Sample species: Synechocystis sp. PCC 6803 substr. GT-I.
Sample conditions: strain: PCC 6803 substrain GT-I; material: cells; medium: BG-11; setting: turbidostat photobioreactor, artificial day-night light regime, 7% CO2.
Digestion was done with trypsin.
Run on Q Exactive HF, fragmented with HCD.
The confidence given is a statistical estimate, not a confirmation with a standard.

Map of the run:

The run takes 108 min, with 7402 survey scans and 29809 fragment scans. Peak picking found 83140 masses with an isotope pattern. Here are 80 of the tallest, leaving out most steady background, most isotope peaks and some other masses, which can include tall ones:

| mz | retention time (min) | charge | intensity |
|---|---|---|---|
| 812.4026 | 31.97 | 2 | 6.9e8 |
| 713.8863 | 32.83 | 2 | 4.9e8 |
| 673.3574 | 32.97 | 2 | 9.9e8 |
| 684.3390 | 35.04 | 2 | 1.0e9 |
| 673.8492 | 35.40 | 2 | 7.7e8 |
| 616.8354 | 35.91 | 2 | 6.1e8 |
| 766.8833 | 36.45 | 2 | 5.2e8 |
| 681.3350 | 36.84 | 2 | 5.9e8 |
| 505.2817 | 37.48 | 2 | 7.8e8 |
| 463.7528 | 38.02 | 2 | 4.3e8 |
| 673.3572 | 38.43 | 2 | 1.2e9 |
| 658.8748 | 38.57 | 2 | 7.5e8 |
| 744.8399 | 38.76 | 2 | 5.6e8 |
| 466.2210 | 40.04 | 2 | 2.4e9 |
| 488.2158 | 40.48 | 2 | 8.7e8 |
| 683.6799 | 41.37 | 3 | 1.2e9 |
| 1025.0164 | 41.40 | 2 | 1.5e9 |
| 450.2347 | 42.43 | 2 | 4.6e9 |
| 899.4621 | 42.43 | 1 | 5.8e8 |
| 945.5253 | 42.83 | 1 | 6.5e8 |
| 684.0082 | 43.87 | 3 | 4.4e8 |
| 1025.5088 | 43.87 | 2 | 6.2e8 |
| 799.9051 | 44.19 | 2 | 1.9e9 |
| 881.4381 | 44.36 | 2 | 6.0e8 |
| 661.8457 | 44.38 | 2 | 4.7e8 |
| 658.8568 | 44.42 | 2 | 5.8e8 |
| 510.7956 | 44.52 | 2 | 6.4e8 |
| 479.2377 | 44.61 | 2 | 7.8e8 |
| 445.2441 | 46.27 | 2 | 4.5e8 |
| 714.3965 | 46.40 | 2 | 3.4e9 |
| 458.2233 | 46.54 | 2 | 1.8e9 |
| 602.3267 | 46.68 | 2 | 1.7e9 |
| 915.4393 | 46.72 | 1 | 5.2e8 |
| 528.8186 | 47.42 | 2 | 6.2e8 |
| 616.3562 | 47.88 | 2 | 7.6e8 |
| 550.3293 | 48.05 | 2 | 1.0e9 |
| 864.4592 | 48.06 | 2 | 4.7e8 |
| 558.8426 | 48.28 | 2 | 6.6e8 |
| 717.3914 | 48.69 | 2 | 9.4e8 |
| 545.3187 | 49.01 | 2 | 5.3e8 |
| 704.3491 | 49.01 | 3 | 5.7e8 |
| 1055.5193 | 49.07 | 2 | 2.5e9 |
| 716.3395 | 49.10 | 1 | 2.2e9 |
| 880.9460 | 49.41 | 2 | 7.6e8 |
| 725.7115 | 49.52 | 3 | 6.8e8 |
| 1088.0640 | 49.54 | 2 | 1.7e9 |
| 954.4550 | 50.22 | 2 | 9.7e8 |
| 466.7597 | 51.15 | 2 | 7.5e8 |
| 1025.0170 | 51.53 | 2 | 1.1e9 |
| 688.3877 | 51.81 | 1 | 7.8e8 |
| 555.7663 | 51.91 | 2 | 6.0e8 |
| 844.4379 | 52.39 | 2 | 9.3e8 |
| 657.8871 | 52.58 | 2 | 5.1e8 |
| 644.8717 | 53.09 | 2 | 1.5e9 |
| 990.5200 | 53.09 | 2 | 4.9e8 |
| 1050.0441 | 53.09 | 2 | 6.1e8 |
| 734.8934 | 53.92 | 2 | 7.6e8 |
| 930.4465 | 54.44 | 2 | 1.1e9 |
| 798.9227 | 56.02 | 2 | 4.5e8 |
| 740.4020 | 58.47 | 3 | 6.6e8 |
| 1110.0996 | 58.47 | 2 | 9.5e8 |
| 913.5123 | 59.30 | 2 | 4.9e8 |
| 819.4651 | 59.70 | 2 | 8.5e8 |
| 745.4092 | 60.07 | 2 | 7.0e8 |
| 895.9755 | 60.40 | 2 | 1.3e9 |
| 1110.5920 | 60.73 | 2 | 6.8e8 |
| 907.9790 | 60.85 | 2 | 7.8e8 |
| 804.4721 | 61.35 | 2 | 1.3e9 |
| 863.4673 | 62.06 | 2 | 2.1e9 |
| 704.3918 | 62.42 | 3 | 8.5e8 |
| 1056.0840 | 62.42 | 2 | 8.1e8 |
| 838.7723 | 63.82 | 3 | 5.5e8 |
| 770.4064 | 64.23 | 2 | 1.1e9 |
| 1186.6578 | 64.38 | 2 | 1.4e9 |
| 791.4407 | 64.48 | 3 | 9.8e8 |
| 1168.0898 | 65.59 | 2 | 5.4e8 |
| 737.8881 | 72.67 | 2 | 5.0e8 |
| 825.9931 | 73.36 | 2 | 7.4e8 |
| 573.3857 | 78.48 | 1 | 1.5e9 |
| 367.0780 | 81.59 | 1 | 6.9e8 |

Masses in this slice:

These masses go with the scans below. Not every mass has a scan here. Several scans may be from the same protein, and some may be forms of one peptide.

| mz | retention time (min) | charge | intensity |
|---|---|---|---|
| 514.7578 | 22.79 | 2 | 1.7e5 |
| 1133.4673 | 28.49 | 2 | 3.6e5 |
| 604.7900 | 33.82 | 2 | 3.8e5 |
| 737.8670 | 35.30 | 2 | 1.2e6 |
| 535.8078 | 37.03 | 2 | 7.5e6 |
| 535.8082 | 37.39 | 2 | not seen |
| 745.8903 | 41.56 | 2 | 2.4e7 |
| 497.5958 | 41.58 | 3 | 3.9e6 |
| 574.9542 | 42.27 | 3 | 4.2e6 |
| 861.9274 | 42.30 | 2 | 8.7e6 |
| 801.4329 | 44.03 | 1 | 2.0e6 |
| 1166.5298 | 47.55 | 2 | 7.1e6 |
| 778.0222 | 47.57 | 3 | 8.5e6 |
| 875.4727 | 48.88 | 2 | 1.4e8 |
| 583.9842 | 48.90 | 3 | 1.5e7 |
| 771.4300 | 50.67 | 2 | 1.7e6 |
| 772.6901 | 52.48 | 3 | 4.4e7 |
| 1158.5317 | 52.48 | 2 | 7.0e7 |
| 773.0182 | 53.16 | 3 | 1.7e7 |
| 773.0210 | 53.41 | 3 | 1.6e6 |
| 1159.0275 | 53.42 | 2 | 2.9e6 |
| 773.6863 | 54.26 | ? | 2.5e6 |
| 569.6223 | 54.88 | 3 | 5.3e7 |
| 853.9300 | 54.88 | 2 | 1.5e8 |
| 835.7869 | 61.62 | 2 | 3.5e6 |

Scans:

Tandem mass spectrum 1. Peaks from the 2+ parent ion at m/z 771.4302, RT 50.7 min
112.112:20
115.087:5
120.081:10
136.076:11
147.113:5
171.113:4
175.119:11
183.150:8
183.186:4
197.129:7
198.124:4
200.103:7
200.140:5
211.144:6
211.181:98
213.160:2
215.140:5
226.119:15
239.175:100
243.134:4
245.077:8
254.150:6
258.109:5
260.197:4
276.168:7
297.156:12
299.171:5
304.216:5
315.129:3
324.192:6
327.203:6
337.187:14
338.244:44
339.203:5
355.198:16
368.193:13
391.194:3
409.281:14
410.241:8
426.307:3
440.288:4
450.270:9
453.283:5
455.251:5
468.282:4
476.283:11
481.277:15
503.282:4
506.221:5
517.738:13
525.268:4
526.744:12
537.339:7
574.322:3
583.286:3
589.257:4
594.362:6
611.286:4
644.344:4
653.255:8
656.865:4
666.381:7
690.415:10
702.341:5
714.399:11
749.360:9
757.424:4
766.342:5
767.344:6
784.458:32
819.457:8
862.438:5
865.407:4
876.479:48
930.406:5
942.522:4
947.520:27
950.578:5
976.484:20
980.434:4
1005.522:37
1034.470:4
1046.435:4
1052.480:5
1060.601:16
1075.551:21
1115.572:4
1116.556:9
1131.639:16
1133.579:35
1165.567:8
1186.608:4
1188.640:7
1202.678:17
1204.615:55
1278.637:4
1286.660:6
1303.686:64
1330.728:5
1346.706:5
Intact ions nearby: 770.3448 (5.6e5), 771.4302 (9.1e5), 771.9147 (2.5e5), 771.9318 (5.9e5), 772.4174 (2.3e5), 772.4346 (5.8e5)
Identified fragments: [(175.119, "y(1) +R"), (276.168, "y(2) +T"), (476.283, "y(4) +TV"), (690.415, "y(6) +TI"), (819.457, "y(7) +E"), (876.479, "y(8) +G"), (1005.522, "y(9) +E"), (1133.579, "y(10) +Q"), (1204.615, "y(11) +A"), (1303.686, "y(12) +V"), (239.175, "b(2) +[Delta:H(2)C(2)]-VI"), (338.244, "b(3) +V"), (409.281, "b(4) +A"), (537.339, "b(5) +Q"), (666.381, "b(6) +E"), (1115.572, "y(10)-H2O"), (1116.556, "y(10)-NH3"), (1186.608, "y(11)-H2O"), (1286.660, "y(12)-NH3"), (211.181, "a(2)"), (171.113, "int(VA)"), (197.129, "int(TI-H2O)"), (200.103, "int(AQ)"), (213.160, "int(IV)"), (215.140, "int(TI)"), (258.109, "int(QE)"), (299.171, "int(VAQ)"), (315.129, "int(QEG)")]
Possible identities: {"[Delta:H(2)C(2)]-VIVAQEGETITVTR": "good, 85%", "something else": "speculative, 15%"}
Protein: Large ribosomal subunit protein uL6 (rplF, P73306)

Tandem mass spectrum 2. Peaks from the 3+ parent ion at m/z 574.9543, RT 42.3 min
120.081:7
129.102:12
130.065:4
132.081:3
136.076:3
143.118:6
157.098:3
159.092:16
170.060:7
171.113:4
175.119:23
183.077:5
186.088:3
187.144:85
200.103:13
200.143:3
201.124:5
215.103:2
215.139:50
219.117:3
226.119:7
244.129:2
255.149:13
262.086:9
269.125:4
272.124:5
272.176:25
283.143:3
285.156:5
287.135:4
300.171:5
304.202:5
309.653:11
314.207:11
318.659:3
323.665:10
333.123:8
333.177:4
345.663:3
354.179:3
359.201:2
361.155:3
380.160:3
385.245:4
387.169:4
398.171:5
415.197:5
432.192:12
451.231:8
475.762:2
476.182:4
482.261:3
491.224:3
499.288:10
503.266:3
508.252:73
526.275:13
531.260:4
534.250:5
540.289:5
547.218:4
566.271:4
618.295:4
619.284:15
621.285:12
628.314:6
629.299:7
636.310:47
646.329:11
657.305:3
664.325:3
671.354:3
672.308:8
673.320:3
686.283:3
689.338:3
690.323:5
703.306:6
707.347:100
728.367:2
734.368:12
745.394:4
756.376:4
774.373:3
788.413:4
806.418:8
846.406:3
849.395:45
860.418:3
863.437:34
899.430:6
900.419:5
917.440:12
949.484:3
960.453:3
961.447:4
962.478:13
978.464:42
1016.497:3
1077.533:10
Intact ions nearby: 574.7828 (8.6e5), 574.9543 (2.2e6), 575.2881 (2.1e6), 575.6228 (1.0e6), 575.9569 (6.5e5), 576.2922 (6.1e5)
Identified fragments: [(175.119, "y(1) +R"), (451.231, "y(3) +FE"), (226.119, "y(3)^2+"), (508.252, "y(4) +G"), (636.310, "y(5) +Q"), (318.659, "y(5)^2+"), (707.347, "y(6) +A"), (354.179, "y(6)^2+"), (806.418, "y(7) +V"), (863.437, "y(8) +G"), (978.464, "y(9) +D"), (1077.533, "y(10) +V"), (215.139, "b(2) +TL"), (314.207, "b(3) +V"), (385.245, "b(4) +A"), (499.288, "b(5) +N"), (646.329, "b(6) +M[Oxidation]"), (745.394, "b(7) +V"), (860.418, "b(8) +D"), (917.440, "b(9) +G"), (287.135, "y(2)-NH3"), (491.224, "y(4)-NH3"), (618.295, "y(5)-H2O"), (619.284, "y(5)-NH3"), (309.653, "y(5)-H2O^2+"), (689.338, "y(6)-H2O"), (690.323, "y(6)-NH3"), (345.663, "y(6)-NH3^2+"), (846.406, "y(8)-NH3"), (960.453, "y(9)-H2O"), (961.447, "y(9)-NH3"), (482.261, "b(5)-NH3"), (628.314, "b(6)-H2O"), (629.299, "b(6)-NH3"), (728.367, "b(7)-NH3"), (899.430, "b(9)-H2O"), (900.419, "b(9)-NH3"), (187.144, "a(2)"), (129.102, "int(GV-CO)"), (143.118, "int(VA-CO)"), (157.098, "int(GV)"), (171.113, "int(VA)"), (186.088, "int(AN)"), (200.103, "int(AQ)"), (215.103, "int(VD)"), (262.086, "int(NM[Oxidation])"), (272.124, "int(VDG)"), (285.156, "int(VAN)"), (333.123, "int(ANM[Oxidation])"), (361.155, "int(NM[Oxidation]V)"), (432.192, "int(VANM[Oxidation])"), (476.182, "int(NM[Oxidation]VD)"), (120.081, "immonium F")]
Possible identities: {"TLVANM[Oxidation]VDGVAQGFER": "firm, 99%"}
Protein: Large ribosomal subunit protein uL6 (rplF, P73306)

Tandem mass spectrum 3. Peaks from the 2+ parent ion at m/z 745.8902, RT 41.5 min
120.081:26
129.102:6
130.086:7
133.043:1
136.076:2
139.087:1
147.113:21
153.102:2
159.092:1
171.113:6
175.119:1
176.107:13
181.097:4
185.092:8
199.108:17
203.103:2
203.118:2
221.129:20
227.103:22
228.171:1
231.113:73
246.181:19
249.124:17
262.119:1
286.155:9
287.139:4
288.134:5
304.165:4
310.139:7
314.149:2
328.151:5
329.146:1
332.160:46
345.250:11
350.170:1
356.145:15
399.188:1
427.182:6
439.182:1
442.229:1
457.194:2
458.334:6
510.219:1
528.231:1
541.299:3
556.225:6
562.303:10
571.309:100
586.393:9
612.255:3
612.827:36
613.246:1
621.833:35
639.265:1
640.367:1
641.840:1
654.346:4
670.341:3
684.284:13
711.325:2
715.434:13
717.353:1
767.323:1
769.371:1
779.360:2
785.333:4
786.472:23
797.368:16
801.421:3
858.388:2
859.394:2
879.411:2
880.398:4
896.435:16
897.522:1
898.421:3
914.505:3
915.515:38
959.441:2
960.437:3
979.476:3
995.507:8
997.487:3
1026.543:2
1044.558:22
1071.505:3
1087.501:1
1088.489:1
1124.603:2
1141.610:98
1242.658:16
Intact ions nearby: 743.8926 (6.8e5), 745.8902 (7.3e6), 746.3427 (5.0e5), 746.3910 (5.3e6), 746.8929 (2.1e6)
Identified fragments: [(147.113, "y(1) +K"), (246.181, "y(2) +V"), (345.250, "y(3) +V"), (458.334, "y(4) +I"), (586.393, "y(5) +Q"), (715.434, "y(6) +E"), (786.472, "y(7) +A"), (915.515, "y(8) +E"), (1044.558, "y(9) +E"), (1141.610, "y(10) +P"), (571.309, "y(10)^2+"), (1242.658, "y(11) +T"), (621.833, "y(11)^2+"), (249.124, "b(2) +FT"), (350.170, "b(3) +T"), (129.102, "y(1)-H2O"), (130.086, "y(1)-NH3"), (228.171, "y(2)-H2O"), (1026.543, "y(9)-H2O"), (562.303, "y(10)-H2O^2+"), (612.827, "y(11)-H2O^2+"), (231.113, "b(2)-H2O"), (332.160, "b(3)-H2O"), (221.129, "a(2)"), (171.113, "int(TP-CO)"), (181.097, "int(TP-H2O)"), (185.092, "int(TT-H2O)"), (199.108, "int(TP)"), (203.103, "int(TT)"), (227.103, "int(PE)"), (310.139, "int(TPE-H2O)"), (328.151, "int(TPE)"), (329.146, "int(AEQ)"), (356.145, "int(PEE)"), (427.182, "int(PEEA)"), (442.229, "int(AEQI)"), (457.194, "int(TPEE)"), (556.225, "int(PEEAE)"), (684.284, "int(PEEAEQ)"), (120.081, "immonium F")]
Possible identities: {"FTTPEEAEQIVVK": "firm, 99%"}
Protein: Cation or drug efflux system protein (slr0369, Q55584)

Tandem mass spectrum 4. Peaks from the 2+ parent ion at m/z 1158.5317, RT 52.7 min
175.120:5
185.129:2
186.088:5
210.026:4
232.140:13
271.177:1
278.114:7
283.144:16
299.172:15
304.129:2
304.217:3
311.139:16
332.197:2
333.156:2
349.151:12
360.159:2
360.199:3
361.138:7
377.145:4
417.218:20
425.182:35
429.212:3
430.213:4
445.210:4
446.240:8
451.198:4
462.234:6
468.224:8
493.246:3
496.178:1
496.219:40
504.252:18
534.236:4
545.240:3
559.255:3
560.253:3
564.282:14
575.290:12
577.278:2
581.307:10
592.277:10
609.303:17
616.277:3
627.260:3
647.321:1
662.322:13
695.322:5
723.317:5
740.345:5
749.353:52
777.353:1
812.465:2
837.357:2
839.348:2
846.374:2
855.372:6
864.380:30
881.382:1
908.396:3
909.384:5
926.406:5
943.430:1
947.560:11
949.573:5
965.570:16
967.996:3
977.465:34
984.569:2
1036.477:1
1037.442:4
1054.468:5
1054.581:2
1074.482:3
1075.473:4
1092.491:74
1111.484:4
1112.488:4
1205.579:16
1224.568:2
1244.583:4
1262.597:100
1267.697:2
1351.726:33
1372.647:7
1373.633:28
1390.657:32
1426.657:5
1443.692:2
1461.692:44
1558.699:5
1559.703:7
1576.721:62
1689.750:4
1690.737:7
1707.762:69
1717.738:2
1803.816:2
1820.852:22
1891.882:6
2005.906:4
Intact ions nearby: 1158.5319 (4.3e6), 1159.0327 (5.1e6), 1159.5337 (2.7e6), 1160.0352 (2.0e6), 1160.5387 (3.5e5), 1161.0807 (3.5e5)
Identified fragments: [(175.120, "y(1) +R"), (232.140, "y(2) +G"), (360.199, "y(3) +Q"), (417.218, "y(4) +G"), (504.252, "y(5) +S"), (575.290, "y(6) +A"), (662.322, "y(7) +S"), (749.353, "y(8) +S"), (864.380, "y(9) +D"), (977.465, "y(10) +L"), (1092.491, "y(11) +D"), (1205.579, "y(12) +I"), (1262.597, "y(13) +G"), (1390.657, "y(14) +Q"), (1461.692, "y(15) +A"), (1576.721, "y(16) +D"), (1707.762, "y(17) +M"), (1820.852, "y(18) +L"), (1891.882, "y(19) +A"), (311.139, "b(2) +FY"), (425.182, "b(3) +N"), (496.219, "b(4) +A"), (609.303, "b(5) +L"), (740.345, "b(6) +M"), (855.372, "b(7) +D"), (926.406, "b(8) +A"), (1054.468, "b(9) +Q"), (1111.484, "b(10) +G"), (1224.568, "b(11) +I"), (846.374, "y(9)-H2O"), (1074.482, "y(11)-H2O"), (1075.473, "y(11)-NH3"), (1244.583, "y(13)-H2O"), (1372.647, "y(14)-H2O"), (1373.633, "y(14)-NH3"), (1443.692, "y(15)-H2O"), (1558.699, "y(16)-H2O"), (1559.703, "y(16)-NH3"), (1689.750, "y(17)-H2O"), (1690.737, "y(17)-NH3"), (1803.816, "y(18)-NH3"), (592.277, "b(5)-NH3"), (723.317, "b(6)-NH3"), (837.357, "b(7)-H2O"), (908.396, "b(8)-H2O"), (909.384, "b(8)-NH3"), (1037.442, "b(9)-NH3"), (283.144, "a(2)"), (468.224, "a(4)"), (581.307, "a(5)"), (185.129, "int(AL)"), (186.088, "int(NA)"), (278.114, "int(YN)"), (299.172, "int(NAL)"), (349.151, "int(YNA)"), (360.159, "int(LMD)"), (361.138, "int(DSSA)"), (430.213, "int(NALM)"), (462.234, "int(YNAL)"), (1112.488, "b(10) isotope")]
Possible identities: {"FYNALMDAQGIDLDSSASGQGR": "firm, 99%"}
Protein: Sll0822 protein (sll0822, Q55432)

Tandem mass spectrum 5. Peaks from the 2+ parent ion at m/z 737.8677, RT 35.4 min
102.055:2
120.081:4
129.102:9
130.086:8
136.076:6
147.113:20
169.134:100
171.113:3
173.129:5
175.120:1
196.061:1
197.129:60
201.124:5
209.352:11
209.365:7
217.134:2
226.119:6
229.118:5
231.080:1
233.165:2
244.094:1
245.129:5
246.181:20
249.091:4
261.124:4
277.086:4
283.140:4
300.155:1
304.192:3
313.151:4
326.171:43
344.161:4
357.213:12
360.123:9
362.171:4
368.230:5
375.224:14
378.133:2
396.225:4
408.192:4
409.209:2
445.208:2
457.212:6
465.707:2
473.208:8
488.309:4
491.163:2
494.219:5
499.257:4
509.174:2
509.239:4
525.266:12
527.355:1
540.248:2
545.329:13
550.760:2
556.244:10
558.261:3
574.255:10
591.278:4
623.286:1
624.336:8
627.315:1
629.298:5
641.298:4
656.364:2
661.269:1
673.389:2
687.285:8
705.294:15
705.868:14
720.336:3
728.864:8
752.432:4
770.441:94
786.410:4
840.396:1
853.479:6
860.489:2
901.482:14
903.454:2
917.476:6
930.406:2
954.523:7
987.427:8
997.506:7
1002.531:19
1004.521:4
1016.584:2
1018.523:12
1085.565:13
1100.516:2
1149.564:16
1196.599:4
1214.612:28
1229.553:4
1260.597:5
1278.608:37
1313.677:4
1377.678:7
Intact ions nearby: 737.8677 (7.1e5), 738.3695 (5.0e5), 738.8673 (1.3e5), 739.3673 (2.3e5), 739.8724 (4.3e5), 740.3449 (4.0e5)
Identified fragments: [(147.113, "y(1) +K"), (246.181, "y(2) +V"), (375.224, "y(3) +E"), (488.309, "y(4) +I"), (545.329, "y(5) +G"), (673.389, "y(6) +Q"), (770.441, "y(7) +P"), (901.482, "y(8) +M"), (1002.531, "y(9) +T"), (1149.564, "y(10) +M[Oxidation]"), (1278.608, "y(11) +E"), (1377.678, "y(12) +V"), (197.129, "b(2) +PV"), (326.171, "b(3) +E"), (473.208, "b(4) +M[Oxidation]"), (574.255, "b(5) +T"), (705.294, "b(6) +M"), (930.406, "b(8) +PQ"), (987.427, "b(9) +G"), (1100.516, "b(10) +I"), (1229.553, "b(11) +E"), (129.102, "y(1)-H2O"), (130.086, "y(1)-NH3"), (357.213, "y(3)-H2O"), (656.364, "y(6)-NH3"), (752.432, "y(7)-H2O"), (1085.565, "y(10)-CH4SO"), (1214.612, "y(11)-CH4SO"), (1260.597, "y(11)-H2O"), (1313.677, "y(12)-CH4SO"), (409.209, "b(4)-CH4SO"), (556.244, "b(5)-H2O"), (641.298, "b(6)-CH4SO"), (687.285, "b(6)-H2O"), (169.134, "a(2)"), (445.208, "a(4)"), (705.868, "precursor-CH4SO^2+"), (728.864, "precursor-H2O^2+"), (171.113, "int(GI)"), (201.124, "int(VE-CO)"), (226.119, "int(PQ)"), (229.118, "int(VE)"), (231.080, "int(M[Oxidation]T-H2O)"), (249.091, "int(M[Oxidation]T)"), (277.086, "int(EM[Oxidation])"), (283.140, "int(PQG)"), (300.155, "int(GIE)"), (360.123, "int(EM[Oxidation]T-H2O)"), (378.133, "int(EM[Oxidation]T)"), (396.225, "int(PQGI)"), (509.174, "int(EM[Oxidation]TM)"), (525.266, "int(PQGIE)"), (624.336, "int(PQGIEV)"), (102.055, "immonium E")]
Possible identities: {"PVEM[Oxidation]TMPQGIEVK": "tentative, 60%", "PVEMTM[Oxidation]PQGIEVK": "tentative, 40%"}
Positional isomers that this scan does not fully resolve.
Protein: Large ribosomal subunit protein uL6 (rplF, P73306)

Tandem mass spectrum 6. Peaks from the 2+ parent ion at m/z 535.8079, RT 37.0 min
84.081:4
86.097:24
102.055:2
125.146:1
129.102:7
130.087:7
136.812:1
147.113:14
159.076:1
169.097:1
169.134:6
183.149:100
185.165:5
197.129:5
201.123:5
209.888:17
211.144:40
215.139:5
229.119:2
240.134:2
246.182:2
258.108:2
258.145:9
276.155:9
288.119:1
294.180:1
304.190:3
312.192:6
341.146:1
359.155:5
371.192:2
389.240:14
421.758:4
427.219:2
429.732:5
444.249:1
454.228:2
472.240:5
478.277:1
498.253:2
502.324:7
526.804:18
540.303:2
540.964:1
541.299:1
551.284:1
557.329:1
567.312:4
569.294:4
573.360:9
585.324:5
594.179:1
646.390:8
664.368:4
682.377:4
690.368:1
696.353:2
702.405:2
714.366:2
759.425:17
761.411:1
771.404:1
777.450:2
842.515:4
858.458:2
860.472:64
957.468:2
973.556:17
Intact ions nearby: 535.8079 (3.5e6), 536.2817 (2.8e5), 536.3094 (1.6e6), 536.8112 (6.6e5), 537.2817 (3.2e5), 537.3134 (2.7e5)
Identified fragments: [(147.113, "y(1) +K"), (276.155, "y(2) +E"), (389.240, "y(3) +L"), (502.324, "y(4) +L"), (573.360, "y(5) +A"), (702.405, "y(6) +E"), (759.425, "y(7) +G"), (860.472, "y(8) +T"), (973.556, "y(9) +L"), (211.144, "b(2) +PL"), (312.192, "b(3) +T"), (498.253, "b(5) +GE"), (569.294, "b(6) +A"), (682.377, "b(7) +L"), (129.102, "y(1)-H2O"), (130.087, "y(1)-NH3"), (258.145, "y(2)-H2O"), (478.277, "y(9)-H2O^2+"), (294.180, "b(3)-H2O"), (551.284, "b(6)-H2O"), (664.368, "b(7)-H2O"), (777.450, "b(8)-H2O"), (183.149, "a(2)"), (541.299, "a(6)"), (526.804, "precursor-H2O^2+"), (159.076, "int(TG)"), (197.129, "int(LT-H2O)"), (215.139, "int(LT)"), (258.108, "int(GEA)"), (288.119, "int(TGE)"), (359.155, "int(TGEA)"), (371.192, "int(GEAL)"), (84.081, "immonium K-NH3"), (86.097, "immonium L/I"), (102.055, "immonium E")]
Possible identities: {"PLTGEALLEK": "firm, 99%"}
Protein: Sll0822 protein (sll0822, Q55432)

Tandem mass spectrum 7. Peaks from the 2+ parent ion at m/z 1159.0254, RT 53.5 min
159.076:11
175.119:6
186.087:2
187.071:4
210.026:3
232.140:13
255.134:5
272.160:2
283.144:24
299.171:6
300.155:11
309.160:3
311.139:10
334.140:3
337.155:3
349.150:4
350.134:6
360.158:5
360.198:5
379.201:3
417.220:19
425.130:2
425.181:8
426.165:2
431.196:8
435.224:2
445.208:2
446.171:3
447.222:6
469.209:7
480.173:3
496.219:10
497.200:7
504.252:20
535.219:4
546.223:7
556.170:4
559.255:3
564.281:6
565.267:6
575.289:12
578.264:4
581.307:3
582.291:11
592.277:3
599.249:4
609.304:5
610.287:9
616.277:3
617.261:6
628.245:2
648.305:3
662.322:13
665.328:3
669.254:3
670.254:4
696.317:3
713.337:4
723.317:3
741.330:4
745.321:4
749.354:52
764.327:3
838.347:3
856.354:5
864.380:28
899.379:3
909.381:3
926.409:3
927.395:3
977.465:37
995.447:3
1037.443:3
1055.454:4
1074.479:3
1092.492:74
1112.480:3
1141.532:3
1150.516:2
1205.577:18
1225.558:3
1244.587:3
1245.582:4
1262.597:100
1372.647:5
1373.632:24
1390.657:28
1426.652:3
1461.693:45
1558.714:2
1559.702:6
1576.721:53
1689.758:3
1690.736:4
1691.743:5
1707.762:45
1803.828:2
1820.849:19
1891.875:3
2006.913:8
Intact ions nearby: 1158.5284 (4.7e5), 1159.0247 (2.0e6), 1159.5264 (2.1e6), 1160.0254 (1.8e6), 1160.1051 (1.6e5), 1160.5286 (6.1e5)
Compared with scan 4, the neutral mass is about 0.99 Da heavier. Shared peaks include scan 4's y(12), y(13), y(14), y(15), y(16), y(17), y(18) and y(19). Shifted by that mass: that scan's b(3) to 426.165, b(4) to 497.200, b(5) to 610.287, b(6) to 741.330, b(7) to 856.354.
Identified fragments: [(175.119, "y(1) +R"), (232.140, "y(2) +G"), (360.198, "y(3) +Q"), (417.220, "y(4) +G"), (504.252, "y(5) +S"), (575.289, "y(6) +A"), (662.322, "y(7) +S"), (749.354, "y(8) +S"), (864.380, "y(9) +D"), (977.465, "y(10) +L"), (1092.492, "y(11) +D"), (1205.577, "y(12) +I"), (1262.597, "y(13) +G"), (1390.657, "y(14) +Q"), (1461.693, "y(15) +A"), (1576.721, "y(16) +D"), (1707.762, "y(17) +M"), (1820.849, "y(18) +L"), (1891.875, "y(19) +A"), (2006.913, "y(20) +N[Deamidated]"), (311.139, "b(2) +FY"), (426.165, "b(3) +N[Deamidated]"), (497.200, "b(4) +A"), (610.287, "b(5) +L"), (741.330, "b(6) +M"), (856.354, "b(7) +D"), (927.395, "b(8) +A"), (1055.454, "b(9) +Q"), (1112.480, "b(10) +G"), (1225.558, "b(11) +I"), (1074.479, "y(11)-H2O"), (1244.587, "y(13)-H2O"), (1372.647, "y(14)-H2O"), (1373.632, "y(14)-NH3"), (1558.714, "y(16)-H2O"), (1559.702, "y(16)-NH3"), (1689.758, "y(17)-H2O"), (1690.736, "y(17)-NH3"), (1803.828, "y(18)-NH3"), (995.447, "y(20)-NH3^2+"), (480.173, "b(4)-NH3"), (592.277, "b(5)-H2O"), (723.317, "b(6)-H2O"), (838.347, "b(7)-H2O"), (909.381, "b(8)-H2O"), (1037.443, "b(9)-H2O"), (283.144, "a(2)"), (469.209, "a(4)"), (582.291, "a(5)"), (713.337, "a(6)"), (1150.516, "precursor-NH3^2+"), (159.076, "int(SA)"), (186.087, "int(QG)"), (187.071, "int(N[Deamidated]A)"), (299.171, "int(QGI)"), (300.155, "int(N[Deamidated]AL)"), (350.134, "int(YN[Deamidated]A)"), (360.158, "int(LMD)"), (431.196, "int(N[Deamidated]ALM)"), (446.171, "int(MDAQ)"), (1245.582, "y(13)-H2O isotope"), (1691.743, "y(17)-NH3 isotope")]
Possible identities: {"FYN[Deamidated]ALMDAQGIDLDSSASGQGR": "firm, 98%"}
Protein: Sll0822 protein (sll0822, Q55432)

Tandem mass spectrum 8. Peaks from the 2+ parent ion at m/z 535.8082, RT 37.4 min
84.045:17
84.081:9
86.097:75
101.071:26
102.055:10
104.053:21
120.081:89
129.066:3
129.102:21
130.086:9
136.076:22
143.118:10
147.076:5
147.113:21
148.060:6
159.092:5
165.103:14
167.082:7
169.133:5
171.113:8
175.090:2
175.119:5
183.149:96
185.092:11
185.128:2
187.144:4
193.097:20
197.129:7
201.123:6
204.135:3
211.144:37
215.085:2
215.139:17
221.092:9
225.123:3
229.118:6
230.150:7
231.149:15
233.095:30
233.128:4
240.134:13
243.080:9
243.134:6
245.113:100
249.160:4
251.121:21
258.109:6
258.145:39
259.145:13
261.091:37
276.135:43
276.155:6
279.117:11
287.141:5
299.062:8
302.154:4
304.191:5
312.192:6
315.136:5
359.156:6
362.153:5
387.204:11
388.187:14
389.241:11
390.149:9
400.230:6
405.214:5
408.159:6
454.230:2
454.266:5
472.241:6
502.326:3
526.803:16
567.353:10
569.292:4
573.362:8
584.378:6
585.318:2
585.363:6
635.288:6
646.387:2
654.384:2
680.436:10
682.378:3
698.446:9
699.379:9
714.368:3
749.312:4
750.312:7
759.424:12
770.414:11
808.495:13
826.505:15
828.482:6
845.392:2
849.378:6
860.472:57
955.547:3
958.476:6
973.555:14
Same precursor as scan 6 and at about the same time. The peaks in common include that scan's y(1), y(2), y(3), y(4), y(5), y(7), y(8) and y(9).
Identified fragments: [(147.113, "y(1) +K"), (276.155, "y(2) +E"), (389.241, "y(3) +L"), (502.326, "y(4) +L"), (573.362, "y(5) +A"), (759.424, "y(7) +GE"), (860.472, "y(8) +T"), (973.555, "y(9) +L"), (211.144, "b(2) +PL"), (312.192, "b(3) +T"), (569.292, "b(6) +GEA"), (682.378, "b(7) +L"), (129.102, "y(1)-H2O"), (130.086, "y(1)-NH3"), (258.145, "y(2)-H2O"), (955.547, "y(9)-H2O"), (183.149, "a(2)"), (654.384, "a(7)"), (526.803, "precursor-H2O^2+"), (258.109, "int(GEA)"), (359.156, "int(TGEA)"), (84.045, "immonium E-H2O"), (84.081, "immonium K-NH3"), (86.097, "immonium L/I"), (102.055, "immonium E")]
Possible identities: {"PLTGEALLEK": "firm, 99%"}
Protein: Sll0822 protein (sll0822, Q55432)

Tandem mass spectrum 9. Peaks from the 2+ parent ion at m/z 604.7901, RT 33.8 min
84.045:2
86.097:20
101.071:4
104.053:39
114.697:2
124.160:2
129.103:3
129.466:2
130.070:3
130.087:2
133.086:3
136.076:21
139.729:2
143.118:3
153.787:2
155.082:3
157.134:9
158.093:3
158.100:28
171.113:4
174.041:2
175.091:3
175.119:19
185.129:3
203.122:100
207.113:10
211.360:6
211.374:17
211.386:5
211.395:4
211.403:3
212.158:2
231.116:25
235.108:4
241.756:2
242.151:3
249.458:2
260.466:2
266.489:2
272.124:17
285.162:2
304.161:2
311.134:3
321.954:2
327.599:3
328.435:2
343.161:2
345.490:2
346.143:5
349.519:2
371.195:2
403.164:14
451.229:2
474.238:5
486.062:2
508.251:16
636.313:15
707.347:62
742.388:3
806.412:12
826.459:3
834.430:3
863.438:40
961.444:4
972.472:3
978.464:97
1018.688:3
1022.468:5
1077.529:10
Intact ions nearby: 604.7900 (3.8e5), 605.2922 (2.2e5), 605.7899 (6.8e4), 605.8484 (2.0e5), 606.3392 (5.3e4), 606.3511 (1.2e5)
Relative to scan 2, the neutral mass is about 514.28 Da lighter. Shared peaks include scan 2's y(3), y(4), y(5), y(6), y(7), y(8), y(9) and y(10). Shifted by that mass: that scan's b(7) to 231.116 (b(2) here), b(8) to 346.143 (b(3) here), b(9) to 403.164 (b(4) here).
Identified fragments: [(175.119, "y(1) +R"), (304.161, "y(2) +E"), (451.229, "y(3) +F"), (508.251, "y(4) +G"), (636.313, "y(5) +Q"), (707.347, "y(6) +A"), (806.412, "y(7) +V"), (863.438, "y(8) +G"), (978.464, "y(9) +D"), (1077.529, "y(10) +V"), (231.116, "b(2) +MV"), (346.143, "b(3) +D"), (403.164, "b(4) +G"), (158.093, "y(1)-NH3"), (961.444, "y(9)-NH3"), (203.122, "a(2)"), (143.118, "int(VA-CO)"), (171.113, "int(VA)"), (272.124, "int(VDG)"), (343.161, "int(DGVA)"), (371.195, "int(VDGV)"), (84.045, "immonium E-H2O"), (101.071, "immonium Q"), (104.053, "immonium M")]
Possible identities: {"MVDGVAQGFER": "firm, 99%"}
Protein: Large ribosomal subunit protein uL6 (rplF, P73306)

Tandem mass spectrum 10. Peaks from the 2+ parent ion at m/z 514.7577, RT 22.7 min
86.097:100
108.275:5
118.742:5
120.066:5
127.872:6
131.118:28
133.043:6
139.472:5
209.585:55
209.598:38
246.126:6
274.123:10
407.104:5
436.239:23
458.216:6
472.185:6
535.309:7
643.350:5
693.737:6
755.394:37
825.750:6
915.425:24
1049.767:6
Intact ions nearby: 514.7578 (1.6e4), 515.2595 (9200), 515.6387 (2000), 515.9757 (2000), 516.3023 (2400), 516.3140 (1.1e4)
Identified fragments: [(436.239, "y(4)"), (535.309, "y(5) +V"), (755.394, "y(7) +GY"), (915.425, "y(8) +C[Carbamidomethyl]"), (458.216, "y(8)^2+"), (274.123, "b(2) +IC[Carbamidomethyl]"), (246.126, "a(2)"), (86.097, "immonium L/I"), (133.043, "immonium C(cam)")]
Possible identities: {"IC[Carbamidomethyl]GYVTSTK": "firm, 99%"}
Protein: Sll0822 protein (sll0822, Q55432)

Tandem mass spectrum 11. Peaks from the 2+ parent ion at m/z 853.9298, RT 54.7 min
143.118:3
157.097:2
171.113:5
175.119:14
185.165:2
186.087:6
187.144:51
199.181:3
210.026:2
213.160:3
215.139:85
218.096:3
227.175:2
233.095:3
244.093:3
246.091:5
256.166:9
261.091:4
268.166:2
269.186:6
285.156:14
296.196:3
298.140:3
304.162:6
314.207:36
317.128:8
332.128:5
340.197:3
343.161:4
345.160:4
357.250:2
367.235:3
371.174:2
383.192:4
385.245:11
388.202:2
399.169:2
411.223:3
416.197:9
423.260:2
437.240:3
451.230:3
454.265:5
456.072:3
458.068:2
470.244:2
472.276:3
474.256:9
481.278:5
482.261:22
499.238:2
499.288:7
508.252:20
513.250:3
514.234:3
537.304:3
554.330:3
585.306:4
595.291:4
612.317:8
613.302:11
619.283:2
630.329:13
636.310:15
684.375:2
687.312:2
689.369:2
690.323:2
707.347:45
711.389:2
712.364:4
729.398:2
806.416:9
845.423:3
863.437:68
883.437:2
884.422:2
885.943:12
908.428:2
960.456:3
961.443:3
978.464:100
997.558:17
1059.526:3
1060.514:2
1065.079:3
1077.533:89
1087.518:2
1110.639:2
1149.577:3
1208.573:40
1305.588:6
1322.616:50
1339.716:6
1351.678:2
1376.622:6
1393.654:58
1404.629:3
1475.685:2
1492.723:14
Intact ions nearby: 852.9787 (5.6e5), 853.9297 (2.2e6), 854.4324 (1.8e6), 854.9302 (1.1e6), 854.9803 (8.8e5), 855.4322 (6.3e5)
Relative to scan 2, this peptide measures about 16.00 Da lighter. Shared peaks include scan 2's y(3), y(4), y(5), y(6), y(7), y(8), y(9) and y(10). Shifted by that mass: that scan's b(6) to 630.329, b(7) to 729.398.
Identified fragments: [(175.119, "y(1) +R"), (304.162, "y(2) +E"), (451.230, "y(3) +F"), (508.252, "y(4) +G"), (636.310, "y(5) +Q"), (707.347, "y(6) +A"), (806.416, "y(7) +V"), (863.437, "y(8) +G"), (978.464, "y(9) +D"), (1077.533, "y(10) +V"), (1208.573, "y(11) +M"), (1322.616, "y(12) +N"), (1393.654, "y(13) +A"), (1492.723, "y(14) +V"), (215.139, "b(2) +TL"), (314.207, "b(3) +V"), (385.245, "b(4) +A"), (499.288, "b(5) +N"), (630.329, "b(6) +M"), (729.398, "b(7) +V"), (619.283, "y(5)-NH3"), (690.323, "y(6)-NH3"), (960.456, "y(9)-H2O"), (961.443, "y(9)-NH3"), (1059.526, "y(10)-H2O"), (1060.514, "y(10)-NH3"), (1305.588, "y(12)-NH3"), (1376.622, "y(13)-NH3"), (1475.685, "y(14)-NH3"), (296.196, "b(3)-H2O"), (367.235, "b(4)-H2O"), (481.278, "b(5)-H2O"), (482.261, "b(5)-NH3"), (612.317, "b(6)-H2O"), (613.302, "b(6)-NH3"), (711.389, "b(7)-H2O"), (712.364, "b(7)-NH3"), (883.437, "b(9)-H2O"), (884.422, "b(9)-NH3"), (187.144, "a(2)"), (357.250, "a(4)"), (845.423, "precursor-NH3^2+"), (143.118, "int(VA-CO)"), (171.113, "int(VA)"), (185.165, "int(LV-CO)"), (186.087, "int(AN)"), (213.160, "int(LV)"), (218.096, "int(NM-CO)"), (246.091, "int(NM)"), (285.156, "int(VAN)"), (317.128, "int(ANM)"), (343.161, "int(DGVA)"), (345.160, "int(NMV)"), (416.197, "int(VANM)")]
Possible identities: {"TLVANMVDGVAQGFER": "firm, 99%"}
Protein: Large ribosomal subunit protein uL6 (rplF, P73306)
Likely interfering peptide: GVVINDIPLEALPETK, 2+, precursor 854.48. Ions: b(2) 157.097, b(3) 256.166, y(4) 474.256, y(9) 997.558, y(10) 1110.639, y(12) 1339.716

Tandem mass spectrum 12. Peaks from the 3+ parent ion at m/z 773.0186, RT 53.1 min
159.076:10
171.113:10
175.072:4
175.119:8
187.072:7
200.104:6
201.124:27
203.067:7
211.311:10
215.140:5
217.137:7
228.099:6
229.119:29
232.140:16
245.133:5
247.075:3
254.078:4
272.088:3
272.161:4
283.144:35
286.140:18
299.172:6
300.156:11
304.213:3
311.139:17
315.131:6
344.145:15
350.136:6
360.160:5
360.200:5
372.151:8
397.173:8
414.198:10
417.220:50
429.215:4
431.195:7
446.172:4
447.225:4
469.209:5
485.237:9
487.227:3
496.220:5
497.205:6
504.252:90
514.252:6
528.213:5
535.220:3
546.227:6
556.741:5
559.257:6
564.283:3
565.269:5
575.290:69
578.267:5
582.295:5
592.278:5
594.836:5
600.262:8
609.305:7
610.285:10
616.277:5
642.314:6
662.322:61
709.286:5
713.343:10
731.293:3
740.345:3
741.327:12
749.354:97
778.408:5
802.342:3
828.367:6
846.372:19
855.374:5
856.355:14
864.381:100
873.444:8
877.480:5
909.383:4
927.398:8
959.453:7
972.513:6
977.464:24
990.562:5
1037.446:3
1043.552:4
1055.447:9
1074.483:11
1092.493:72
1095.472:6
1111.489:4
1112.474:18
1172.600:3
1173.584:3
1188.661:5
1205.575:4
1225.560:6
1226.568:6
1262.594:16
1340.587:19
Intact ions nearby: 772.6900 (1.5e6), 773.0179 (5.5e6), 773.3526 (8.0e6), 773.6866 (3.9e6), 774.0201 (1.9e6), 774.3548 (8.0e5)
Same neutral mass as scan 7, at another charge and at about the same time. Shared peaks include that scan's y(6), y(7), y(8), y(9), y(10), y(11), y(12) and y(13).
Identified fragments: [(175.119, "y(1) +R"), (232.140, "y(2) +G"), (360.200, "y(3) +Q"), (417.220, "y(4) +G"), (504.252, "y(5) +S"), (575.290, "y(6) +A"), (662.322, "y(7) +S"), (749.354, "y(8) +S"), (864.381, "y(9) +D"), (977.464, "y(10) +L"), (1092.493, "y(11) +D"), (1205.575, "y(12) +I"), (1262.594, "y(13) +G"), (311.139, "b(2) +FY"), (497.205, "b(4) +N[Deamidated]A"), (610.285, "b(5) +L"), (741.327, "b(6) +M"), (856.355, "b(7) +D"), (927.398, "b(8) +A"), (1055.447, "b(9) +Q"), (1112.474, "b(10) +G"), (1225.560, "b(11) +I"), (1340.587, "b(12) +D"), (487.227, "y(5)-NH3"), (846.372, "y(9)-H2O"), (959.453, "y(10)-H2O"), (1074.483, "y(11)-H2O"), (592.278, "b(5)-H2O"), (909.383, "b(8)-H2O"), (1037.446, "b(9)-H2O"), (283.144, "a(2)"), (469.209, "a(4)"), (582.295, "a(5)"), (159.076, "int(SA)"), (171.113, "int(GI)"), (175.072, "int(SS)"), (187.072, "int(N[Deamidated]A)"), (200.104, "int(AQ)"), (201.124, "int(ID-CO)"), (203.067, "int(DS)"), (217.137, "int(LM-CO)"), (229.119, "int(ID)"), (245.133, "int(LM)"), (247.075, "int(MD)"), (286.140, "int(GID)"), (299.172, "int(QGI)"), (300.156, "int(N[Deamidated]AL)"), (315.131, "int(DAQ)"), (344.145, "int(DLD)"), (350.136, "int(YN[Deamidated]A)"), (360.160, "int(LMD)"), (372.151, "int(DAQG)"), (414.198, "int(QGID)"), (431.195, "int(N[Deamidated]ALM)"), (446.172, "int(MDAQ)"), (1226.568, "b(11) isotope")]
Possible identities: {"FYN[Deamidated]ALMDAQGIDLDSSASGQGR": "good, 90%"}
Protein: Sll0822 protein (sll0822, Q55432)

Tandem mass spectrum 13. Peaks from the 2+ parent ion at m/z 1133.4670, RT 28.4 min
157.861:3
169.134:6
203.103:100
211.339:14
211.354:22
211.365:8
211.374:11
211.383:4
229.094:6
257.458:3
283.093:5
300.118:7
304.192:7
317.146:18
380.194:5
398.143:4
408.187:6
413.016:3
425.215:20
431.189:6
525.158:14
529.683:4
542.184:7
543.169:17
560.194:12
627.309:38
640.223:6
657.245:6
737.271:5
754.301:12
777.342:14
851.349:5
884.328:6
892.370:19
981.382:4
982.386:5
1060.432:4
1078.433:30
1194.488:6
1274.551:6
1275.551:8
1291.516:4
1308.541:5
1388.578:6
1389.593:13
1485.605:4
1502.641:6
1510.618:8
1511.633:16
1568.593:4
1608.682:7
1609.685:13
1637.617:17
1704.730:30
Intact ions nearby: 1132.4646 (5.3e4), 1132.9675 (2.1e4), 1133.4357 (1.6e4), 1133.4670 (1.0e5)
Identified fragments: [(203.103, "y(2) +PS"), (317.146, "y(3) +N"), (431.189, "y(4) +N"), (627.309, "y(6) +PV"), (1510.618, "y(15)"), (1704.730, "y(17) +PP"), (560.194, "b(6)"), (657.245, "b(7) +P"), (754.301, "b(8) +P"), (851.349, "b(9) +P"), (1637.617, "b(17)"), (300.118, "y(3)-NH3"), (542.184, "b(6)-H2O"), (543.169, "b(6)-NH3"), (640.223, "b(7)-NH3"), (737.271, "b(8)-NH3"), (229.094, "int(NN)"), (425.215, "int(PVNN)"), (1511.633, "y(15) isotope")]
Possible identities: {"GEGDSNPPPPSGEDN[Deamidated]GEPVNNPS picked at isotope +2": "good, 90%"}
Protein: Cation or drug efflux system protein (slr0369, Q55584)

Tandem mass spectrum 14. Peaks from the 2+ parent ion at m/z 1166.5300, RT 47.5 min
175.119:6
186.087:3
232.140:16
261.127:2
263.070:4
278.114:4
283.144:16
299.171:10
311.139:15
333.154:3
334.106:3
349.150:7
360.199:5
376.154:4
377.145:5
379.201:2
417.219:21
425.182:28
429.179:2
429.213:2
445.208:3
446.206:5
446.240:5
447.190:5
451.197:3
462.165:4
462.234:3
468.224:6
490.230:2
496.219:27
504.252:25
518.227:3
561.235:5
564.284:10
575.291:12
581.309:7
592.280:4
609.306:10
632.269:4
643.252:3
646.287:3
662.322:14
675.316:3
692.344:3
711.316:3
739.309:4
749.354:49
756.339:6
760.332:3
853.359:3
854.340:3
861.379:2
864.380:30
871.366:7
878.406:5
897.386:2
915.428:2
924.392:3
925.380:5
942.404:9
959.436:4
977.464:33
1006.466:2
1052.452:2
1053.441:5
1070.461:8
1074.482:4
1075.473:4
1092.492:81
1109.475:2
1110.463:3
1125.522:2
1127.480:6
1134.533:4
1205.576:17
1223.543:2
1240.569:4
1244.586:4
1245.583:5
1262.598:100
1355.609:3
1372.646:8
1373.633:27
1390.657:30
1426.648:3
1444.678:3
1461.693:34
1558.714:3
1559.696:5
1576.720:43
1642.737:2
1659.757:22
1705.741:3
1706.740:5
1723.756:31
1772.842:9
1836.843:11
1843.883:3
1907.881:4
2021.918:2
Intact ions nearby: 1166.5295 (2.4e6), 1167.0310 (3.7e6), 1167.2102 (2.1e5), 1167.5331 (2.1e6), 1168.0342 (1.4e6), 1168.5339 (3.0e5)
Against scan 4, the neutral mass is about 16.00 Da heavier. Recurring here: that scan's y(9), y(10), y(11), y(12), y(13), y(14), y(15) and y(16). Shifted by that mass: that scan's b(6) to 756.339, b(7) to 871.366, b(8) to 942.404, b(9) to 1070.461, b(10) to 1127.480.
Identified fragments: [(175.119, "y(1) +R"), (232.140, "y(2) +G"), (360.199, "y(3) +Q"), (417.219, "y(4) +G"), (504.252, "y(5) +S"), (575.291, "y(6) +A"), (662.322, "y(7) +S"), (749.354, "y(8) +S"), (864.380, "y(9) +D"), (977.464, "y(10) +L"), (1092.492, "y(11) +D"), (1205.576, "y(12) +I"), (1262.598, "y(13) +G"), (1390.657, "y(14) +Q"), (1461.693, "y(15) +A"), (1576.720, "y(16) +D"), (1723.756, "y(17) +M[Oxidation]"), (1836.843, "y(18) +L"), (1907.881, "y(19) +A"), (2021.918, "y(20) +N"), (311.139, "b(2) +FY"), (425.182, "b(3) +N"), (496.219, "b(4) +A"), (609.306, "b(5) +L"), (756.339, "b(6) +M[Oxidation]"), (871.366, "b(7) +D"), (942.404, "b(8) +A"), (1070.461, "b(9) +Q"), (1127.480, "b(10) +G"), (1240.569, "b(11) +I"), (1074.482, "y(11)-H2O"), (1075.473, "y(11)-NH3"), (1244.586, "y(13)-H2O"), (1372.646, "y(14)-H2O"), (1373.633, "y(14)-NH3"), (1444.678, "y(15)-NH3"), (1558.714, "y(16)-H2O"), (1559.696, "y(16)-NH3"), (1659.757, "y(17)-CH4SO"), (1705.741, "y(17)-H2O"), (1706.740, "y(17)-NH3"), (1772.842, "y(18)-CH4SO"), (1843.883, "y(19)-CH4SO"), (592.280, "b(5)-NH3"), (692.344, "b(6)-CH4SO"), (739.309, "b(6)-NH3"), (853.359, "b(7)-H2O"), (854.340, "b(7)-NH3"), (878.406, "b(8)-CH4SO"), (924.392, "b(8)-H2O"), (925.380, "b(8)-NH3"), (1006.466, "b(9)-CH4SO"), (1052.452, "b(9)-H2O"), (1053.441, "b(9)-NH3"), (1109.475, "b(10)-H2O"), (1110.463, "b(10)-NH3"), (1223.543, "b(11)-NH3"), (283.144, "a(2)"), (468.224, "a(4)"), (581.309, "a(5)"), (1134.533, "precursor-CH4SO^2+"), (186.087, "int(NA)"), (261.127, "int(LM[Oxidation])"), (263.070, "int(M[Oxidation]D)"), (278.114, "int(YN)"), (299.171, "int(NAL)"), (334.106, "int(M[Oxidation]DA)"), (349.150, "int(YNA)"), (376.154, "int(LM[Oxidation]D)"), (446.206, "int(NALM[Oxidation])"), (447.190, "int(ALM[Oxidation]D)"), (462.165, "int(M[Oxidation]DAQ)"), (462.234, "int(YNAL)"), (1245.583, "y(13)-H2O isotope")]
Possible identities: {"FYNALM[Oxidation]DAQGIDLDSSASGQGR": "firm, 99%"}
Protein: Sll0822 protein (sll0822, Q55432)

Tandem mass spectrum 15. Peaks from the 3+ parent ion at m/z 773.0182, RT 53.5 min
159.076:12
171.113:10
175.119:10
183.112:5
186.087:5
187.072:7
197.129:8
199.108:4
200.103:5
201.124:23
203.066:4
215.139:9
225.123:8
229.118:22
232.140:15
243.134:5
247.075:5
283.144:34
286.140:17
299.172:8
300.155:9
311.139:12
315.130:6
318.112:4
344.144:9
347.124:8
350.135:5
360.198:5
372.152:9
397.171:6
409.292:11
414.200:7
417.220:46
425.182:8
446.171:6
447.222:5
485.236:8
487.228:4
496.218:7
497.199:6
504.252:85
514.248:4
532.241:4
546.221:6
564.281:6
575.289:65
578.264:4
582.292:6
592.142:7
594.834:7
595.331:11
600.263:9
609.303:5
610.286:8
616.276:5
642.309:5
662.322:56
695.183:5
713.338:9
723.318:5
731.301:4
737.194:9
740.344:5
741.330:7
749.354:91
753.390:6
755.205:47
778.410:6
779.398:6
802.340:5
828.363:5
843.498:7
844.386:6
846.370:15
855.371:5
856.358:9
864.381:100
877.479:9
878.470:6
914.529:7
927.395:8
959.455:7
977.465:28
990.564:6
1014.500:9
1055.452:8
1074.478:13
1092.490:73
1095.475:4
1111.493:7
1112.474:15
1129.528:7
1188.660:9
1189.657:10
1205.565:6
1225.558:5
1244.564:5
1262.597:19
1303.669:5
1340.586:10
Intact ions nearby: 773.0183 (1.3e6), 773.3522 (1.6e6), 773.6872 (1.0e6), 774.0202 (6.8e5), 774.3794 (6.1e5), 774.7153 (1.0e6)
Identified fragments: [(175.119, "y(1) +R"), (232.140, "y(2) +G"), (360.198, "y(3) +Q"), (417.220, "y(4) +G"), (504.252, "y(5) +S"), (575.289, "y(6) +A"), (662.322, "y(7) +S"), (749.354, "y(8) +S"), (864.381, "y(9) +D"), (977.465, "y(10) +L"), (1092.490, "y(11) +D"), (1205.565, "y(12) +I"), (1262.597, "y(13) +G"), (311.139, "b(2) +FY"), (497.199, "b(4) +N[Deamidated]A"), (610.286, "b(5) +L"), (741.330, "b(6) +M"), (856.358, "b(7) +D"), (927.395, "b(8) +A"), (1055.452, "b(9) +Q"), (1112.474, "b(10) +G"), (1225.558, "b(11) +I"), (1340.586, "b(12) +D"), (487.228, "y(5)-NH3"), (846.370, "y(9)-H2O"), (959.455, "y(10)-H2O"), (1074.478, "y(11)-H2O"), (723.318, "b(6)-H2O"), (283.144, "a(2)"), (582.292, "a(5)"), (713.338, "a(6)"), (828.363, "a(7)"), (159.076, "int(SA)"), (171.113, "int(GI)"), (186.087, "int(QG)"), (187.072, "int(N[Deamidated]A)"), (200.103, "int(AQ)"), (201.124, "int(ID-CO)"), (203.066, "int(DS)"), (229.118, "int(ID)"), (247.075, "int(MD)"), (286.140, "int(GID)"), (299.172, "int(QGI)"), (300.155, "int(N[Deamidated]AL)"), (315.130, "int(DAQ)"), (318.112, "int(MDA)"), (344.144, "int(DLD)"), (350.135, "int(YN[Deamidated]A)"), (372.152, "int(DAQG)"), (414.200, "int(QGID)"), (446.171, "int(MDAQ)")]
Possible identities: {"FYN[Deamidated]ALMDAQGIDLDSSASGQGR": "tentative, 45%", "FYNALMDAQ[Deamidated]GIDLDSSASGQGR": "speculative, 35%", "something else": "speculative, 20%"}
Positional isomers that this scan does not fully resolve.
Protein: Sll0822 protein (sll0822, Q55432)

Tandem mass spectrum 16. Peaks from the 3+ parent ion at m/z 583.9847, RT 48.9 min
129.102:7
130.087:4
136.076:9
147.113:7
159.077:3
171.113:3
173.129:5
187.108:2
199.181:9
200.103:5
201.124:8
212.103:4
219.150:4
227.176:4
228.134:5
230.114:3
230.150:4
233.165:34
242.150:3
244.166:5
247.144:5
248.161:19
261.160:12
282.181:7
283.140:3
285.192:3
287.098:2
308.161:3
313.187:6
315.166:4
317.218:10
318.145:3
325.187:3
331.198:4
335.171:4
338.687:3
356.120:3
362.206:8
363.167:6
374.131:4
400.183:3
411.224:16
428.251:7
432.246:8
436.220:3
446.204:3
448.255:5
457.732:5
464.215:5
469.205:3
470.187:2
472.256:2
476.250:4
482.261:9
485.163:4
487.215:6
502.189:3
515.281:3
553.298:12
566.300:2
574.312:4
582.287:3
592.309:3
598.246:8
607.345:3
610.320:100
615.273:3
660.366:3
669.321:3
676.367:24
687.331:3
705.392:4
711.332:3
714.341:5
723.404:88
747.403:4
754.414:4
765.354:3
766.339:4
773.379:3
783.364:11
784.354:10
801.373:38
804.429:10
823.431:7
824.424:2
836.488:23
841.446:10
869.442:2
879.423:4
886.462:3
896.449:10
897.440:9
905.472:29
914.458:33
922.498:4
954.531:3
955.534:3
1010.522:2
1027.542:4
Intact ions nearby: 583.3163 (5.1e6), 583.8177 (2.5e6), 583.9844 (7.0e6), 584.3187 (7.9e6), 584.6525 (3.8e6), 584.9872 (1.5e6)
Identified fragments: [(147.113, "y(1) +K"), (248.161, "y(2) +T"), (411.224, "y(3) +Y"), (482.261, "y(4) +A"), (553.298, "y(5) +A"), (610.320, "y(6) +G"), (723.404, "y(7) +I"), (362.206, "y(7)^2+"), (836.488, "y(8) +L"), (201.124, "b(2) +IS"), (428.251, "b(4) +VQ"), (515.281, "b(5) +S"), (687.331, "b(7) +N[Deamidated]G"), (801.373, "b(8) +N"), (914.458, "b(9) +L"), (1027.542, "b(10) +L"), (129.102, "y(1)-H2O"), (130.087, "y(1)-NH3"), (230.150, "y(2)-H2O"), (592.309, "y(6)-H2O"), (705.392, "y(7)-H2O"), (282.181, "b(3)-H2O"), (669.321, "b(7)-H2O"), (783.364, "b(8)-H2O"), (784.354, "b(8)-NH3"), (896.449, "b(9)-H2O"), (1010.522, "b(10)-NH3"), (173.129, "a(2)"), (773.379, "a(8)"), (886.462, "a(9)"), (171.113, "int(IG)"), (187.108, "int(SV)"), (199.181, "int(LL-CO)"), (200.103, "int(GAA)"), (227.176, "int(LL)"), (228.134, "int(VQ)"), (242.150, "int(IGA)"), (287.098, "int(N[Deamidated]GN)"), (313.187, "int(IGAA)"), (315.166, "int(SVQ)"), (363.167, "int(GAAY)"), (374.131, "int(SN[Deamidated]GN)"), (400.183, "int(N[Deamidated]GNL)"), (136.076, "immonium Y")]
Possible identities: {"ISVQSN[Deamidated]GNLLIGAAYTK": "good, 95%"}
Protein: Sll0822 protein (sll0822, Q55432)

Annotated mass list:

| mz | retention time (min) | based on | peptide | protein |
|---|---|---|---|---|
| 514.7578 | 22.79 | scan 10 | IC[Carbamidomethyl]GYVTSTK | Sll0822 protein (Q55432) |
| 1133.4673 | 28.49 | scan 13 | GEGDSNPPPPSGEDN[Deamidated]GEPVNNPS picked at isotope +2 | Cation or drug efflux system protein (Q55584) |
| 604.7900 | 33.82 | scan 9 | MVDGVAQGFER | rplF |
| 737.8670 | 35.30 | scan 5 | PVEM[Oxidation]TMPQGIEVK (site uncertain) | rplF |
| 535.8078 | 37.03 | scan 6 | PLTGEALLEK | Sll0822 protein (Q55432) |
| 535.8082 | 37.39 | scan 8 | PLTGEALLEK | Sll0822 protein (Q55432) |
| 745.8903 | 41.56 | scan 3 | FTTPEEAEQIVVK | Cation or drug efflux system protein (Q55584) |
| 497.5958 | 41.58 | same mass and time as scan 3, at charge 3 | FTTPEEAEQIVVK | Cation or drug efflux system protein (Q55584) |
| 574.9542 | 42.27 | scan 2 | TLVANM[Oxidation]VDGVAQGFER | rplF |
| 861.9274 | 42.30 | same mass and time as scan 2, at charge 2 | TLVANM[Oxidation]VDGVAQGFER | rplF |
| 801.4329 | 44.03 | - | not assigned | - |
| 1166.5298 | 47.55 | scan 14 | FYNALM[Oxidation]DAQGIDLDSSASGQGR | Sll0822 protein (Q55432) |
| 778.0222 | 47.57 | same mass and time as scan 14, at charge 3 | FYNALM[Oxidation]DAQGIDLDSSASGQGR | Sll0822 protein (Q55432) |
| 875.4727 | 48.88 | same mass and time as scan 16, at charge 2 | ISVQSN[Deamidated]GNLLIGAAYTK | Sll0822 protein (Q55432) |
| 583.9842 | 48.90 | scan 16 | ISVQSN[Deamidated]GNLLIGAAYTK | Sll0822 protein (Q55432) |
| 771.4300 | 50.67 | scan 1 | [Delta:H(2)C(2)]-VIVAQEGETITVTR | rplF |
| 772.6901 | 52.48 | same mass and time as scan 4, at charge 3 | FYNALMDAQGIDLDSSASGQGR | Sll0822 protein (Q55432) |
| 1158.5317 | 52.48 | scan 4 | FYNALMDAQGIDLDSSASGQGR | Sll0822 protein (Q55432) |
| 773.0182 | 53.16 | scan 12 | FYN[Deamidated]ALMDAQGIDLDSSASGQGR | Sll0822 protein (Q55432) |
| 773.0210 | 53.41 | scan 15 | FYN[Deamidated]ALMDAQGIDLDSSASGQGR (site uncertain) | Sll0822 protein (Q55432) |
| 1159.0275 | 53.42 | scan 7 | FYN[Deamidated]ALMDAQGIDLDSSASGQGR | Sll0822 protein (Q55432) |
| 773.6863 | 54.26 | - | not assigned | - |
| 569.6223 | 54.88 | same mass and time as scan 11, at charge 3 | TLVANMVDGVAQGFER | rplF |
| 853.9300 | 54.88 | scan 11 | TLVANMVDGVAQGFER | rplF |
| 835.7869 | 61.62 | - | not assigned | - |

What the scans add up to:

- Scans 1, 2, 5, 9 and 11: 4 peptides of Large ribosomal subunit protein uL6 (rplF, P73306). These scans cover residues 41-54, 70-85 and 112-124 of its 179 residues.
- Scans 3 and 13: 2 peptides of Cation or drug efflux system protein (slr0369, Q55584). These scans cover residues 250-262 and 1061-1083 of its 1083 residues.
- Scans 4, 6, 7, 8, 10, 12, 14, 15 and 16: 4 peptides of Sll0822 protein (sll0822, Q55432). These scans cover residues 9-18, 33-41, 52-73 and 82-98 of its 129 residues.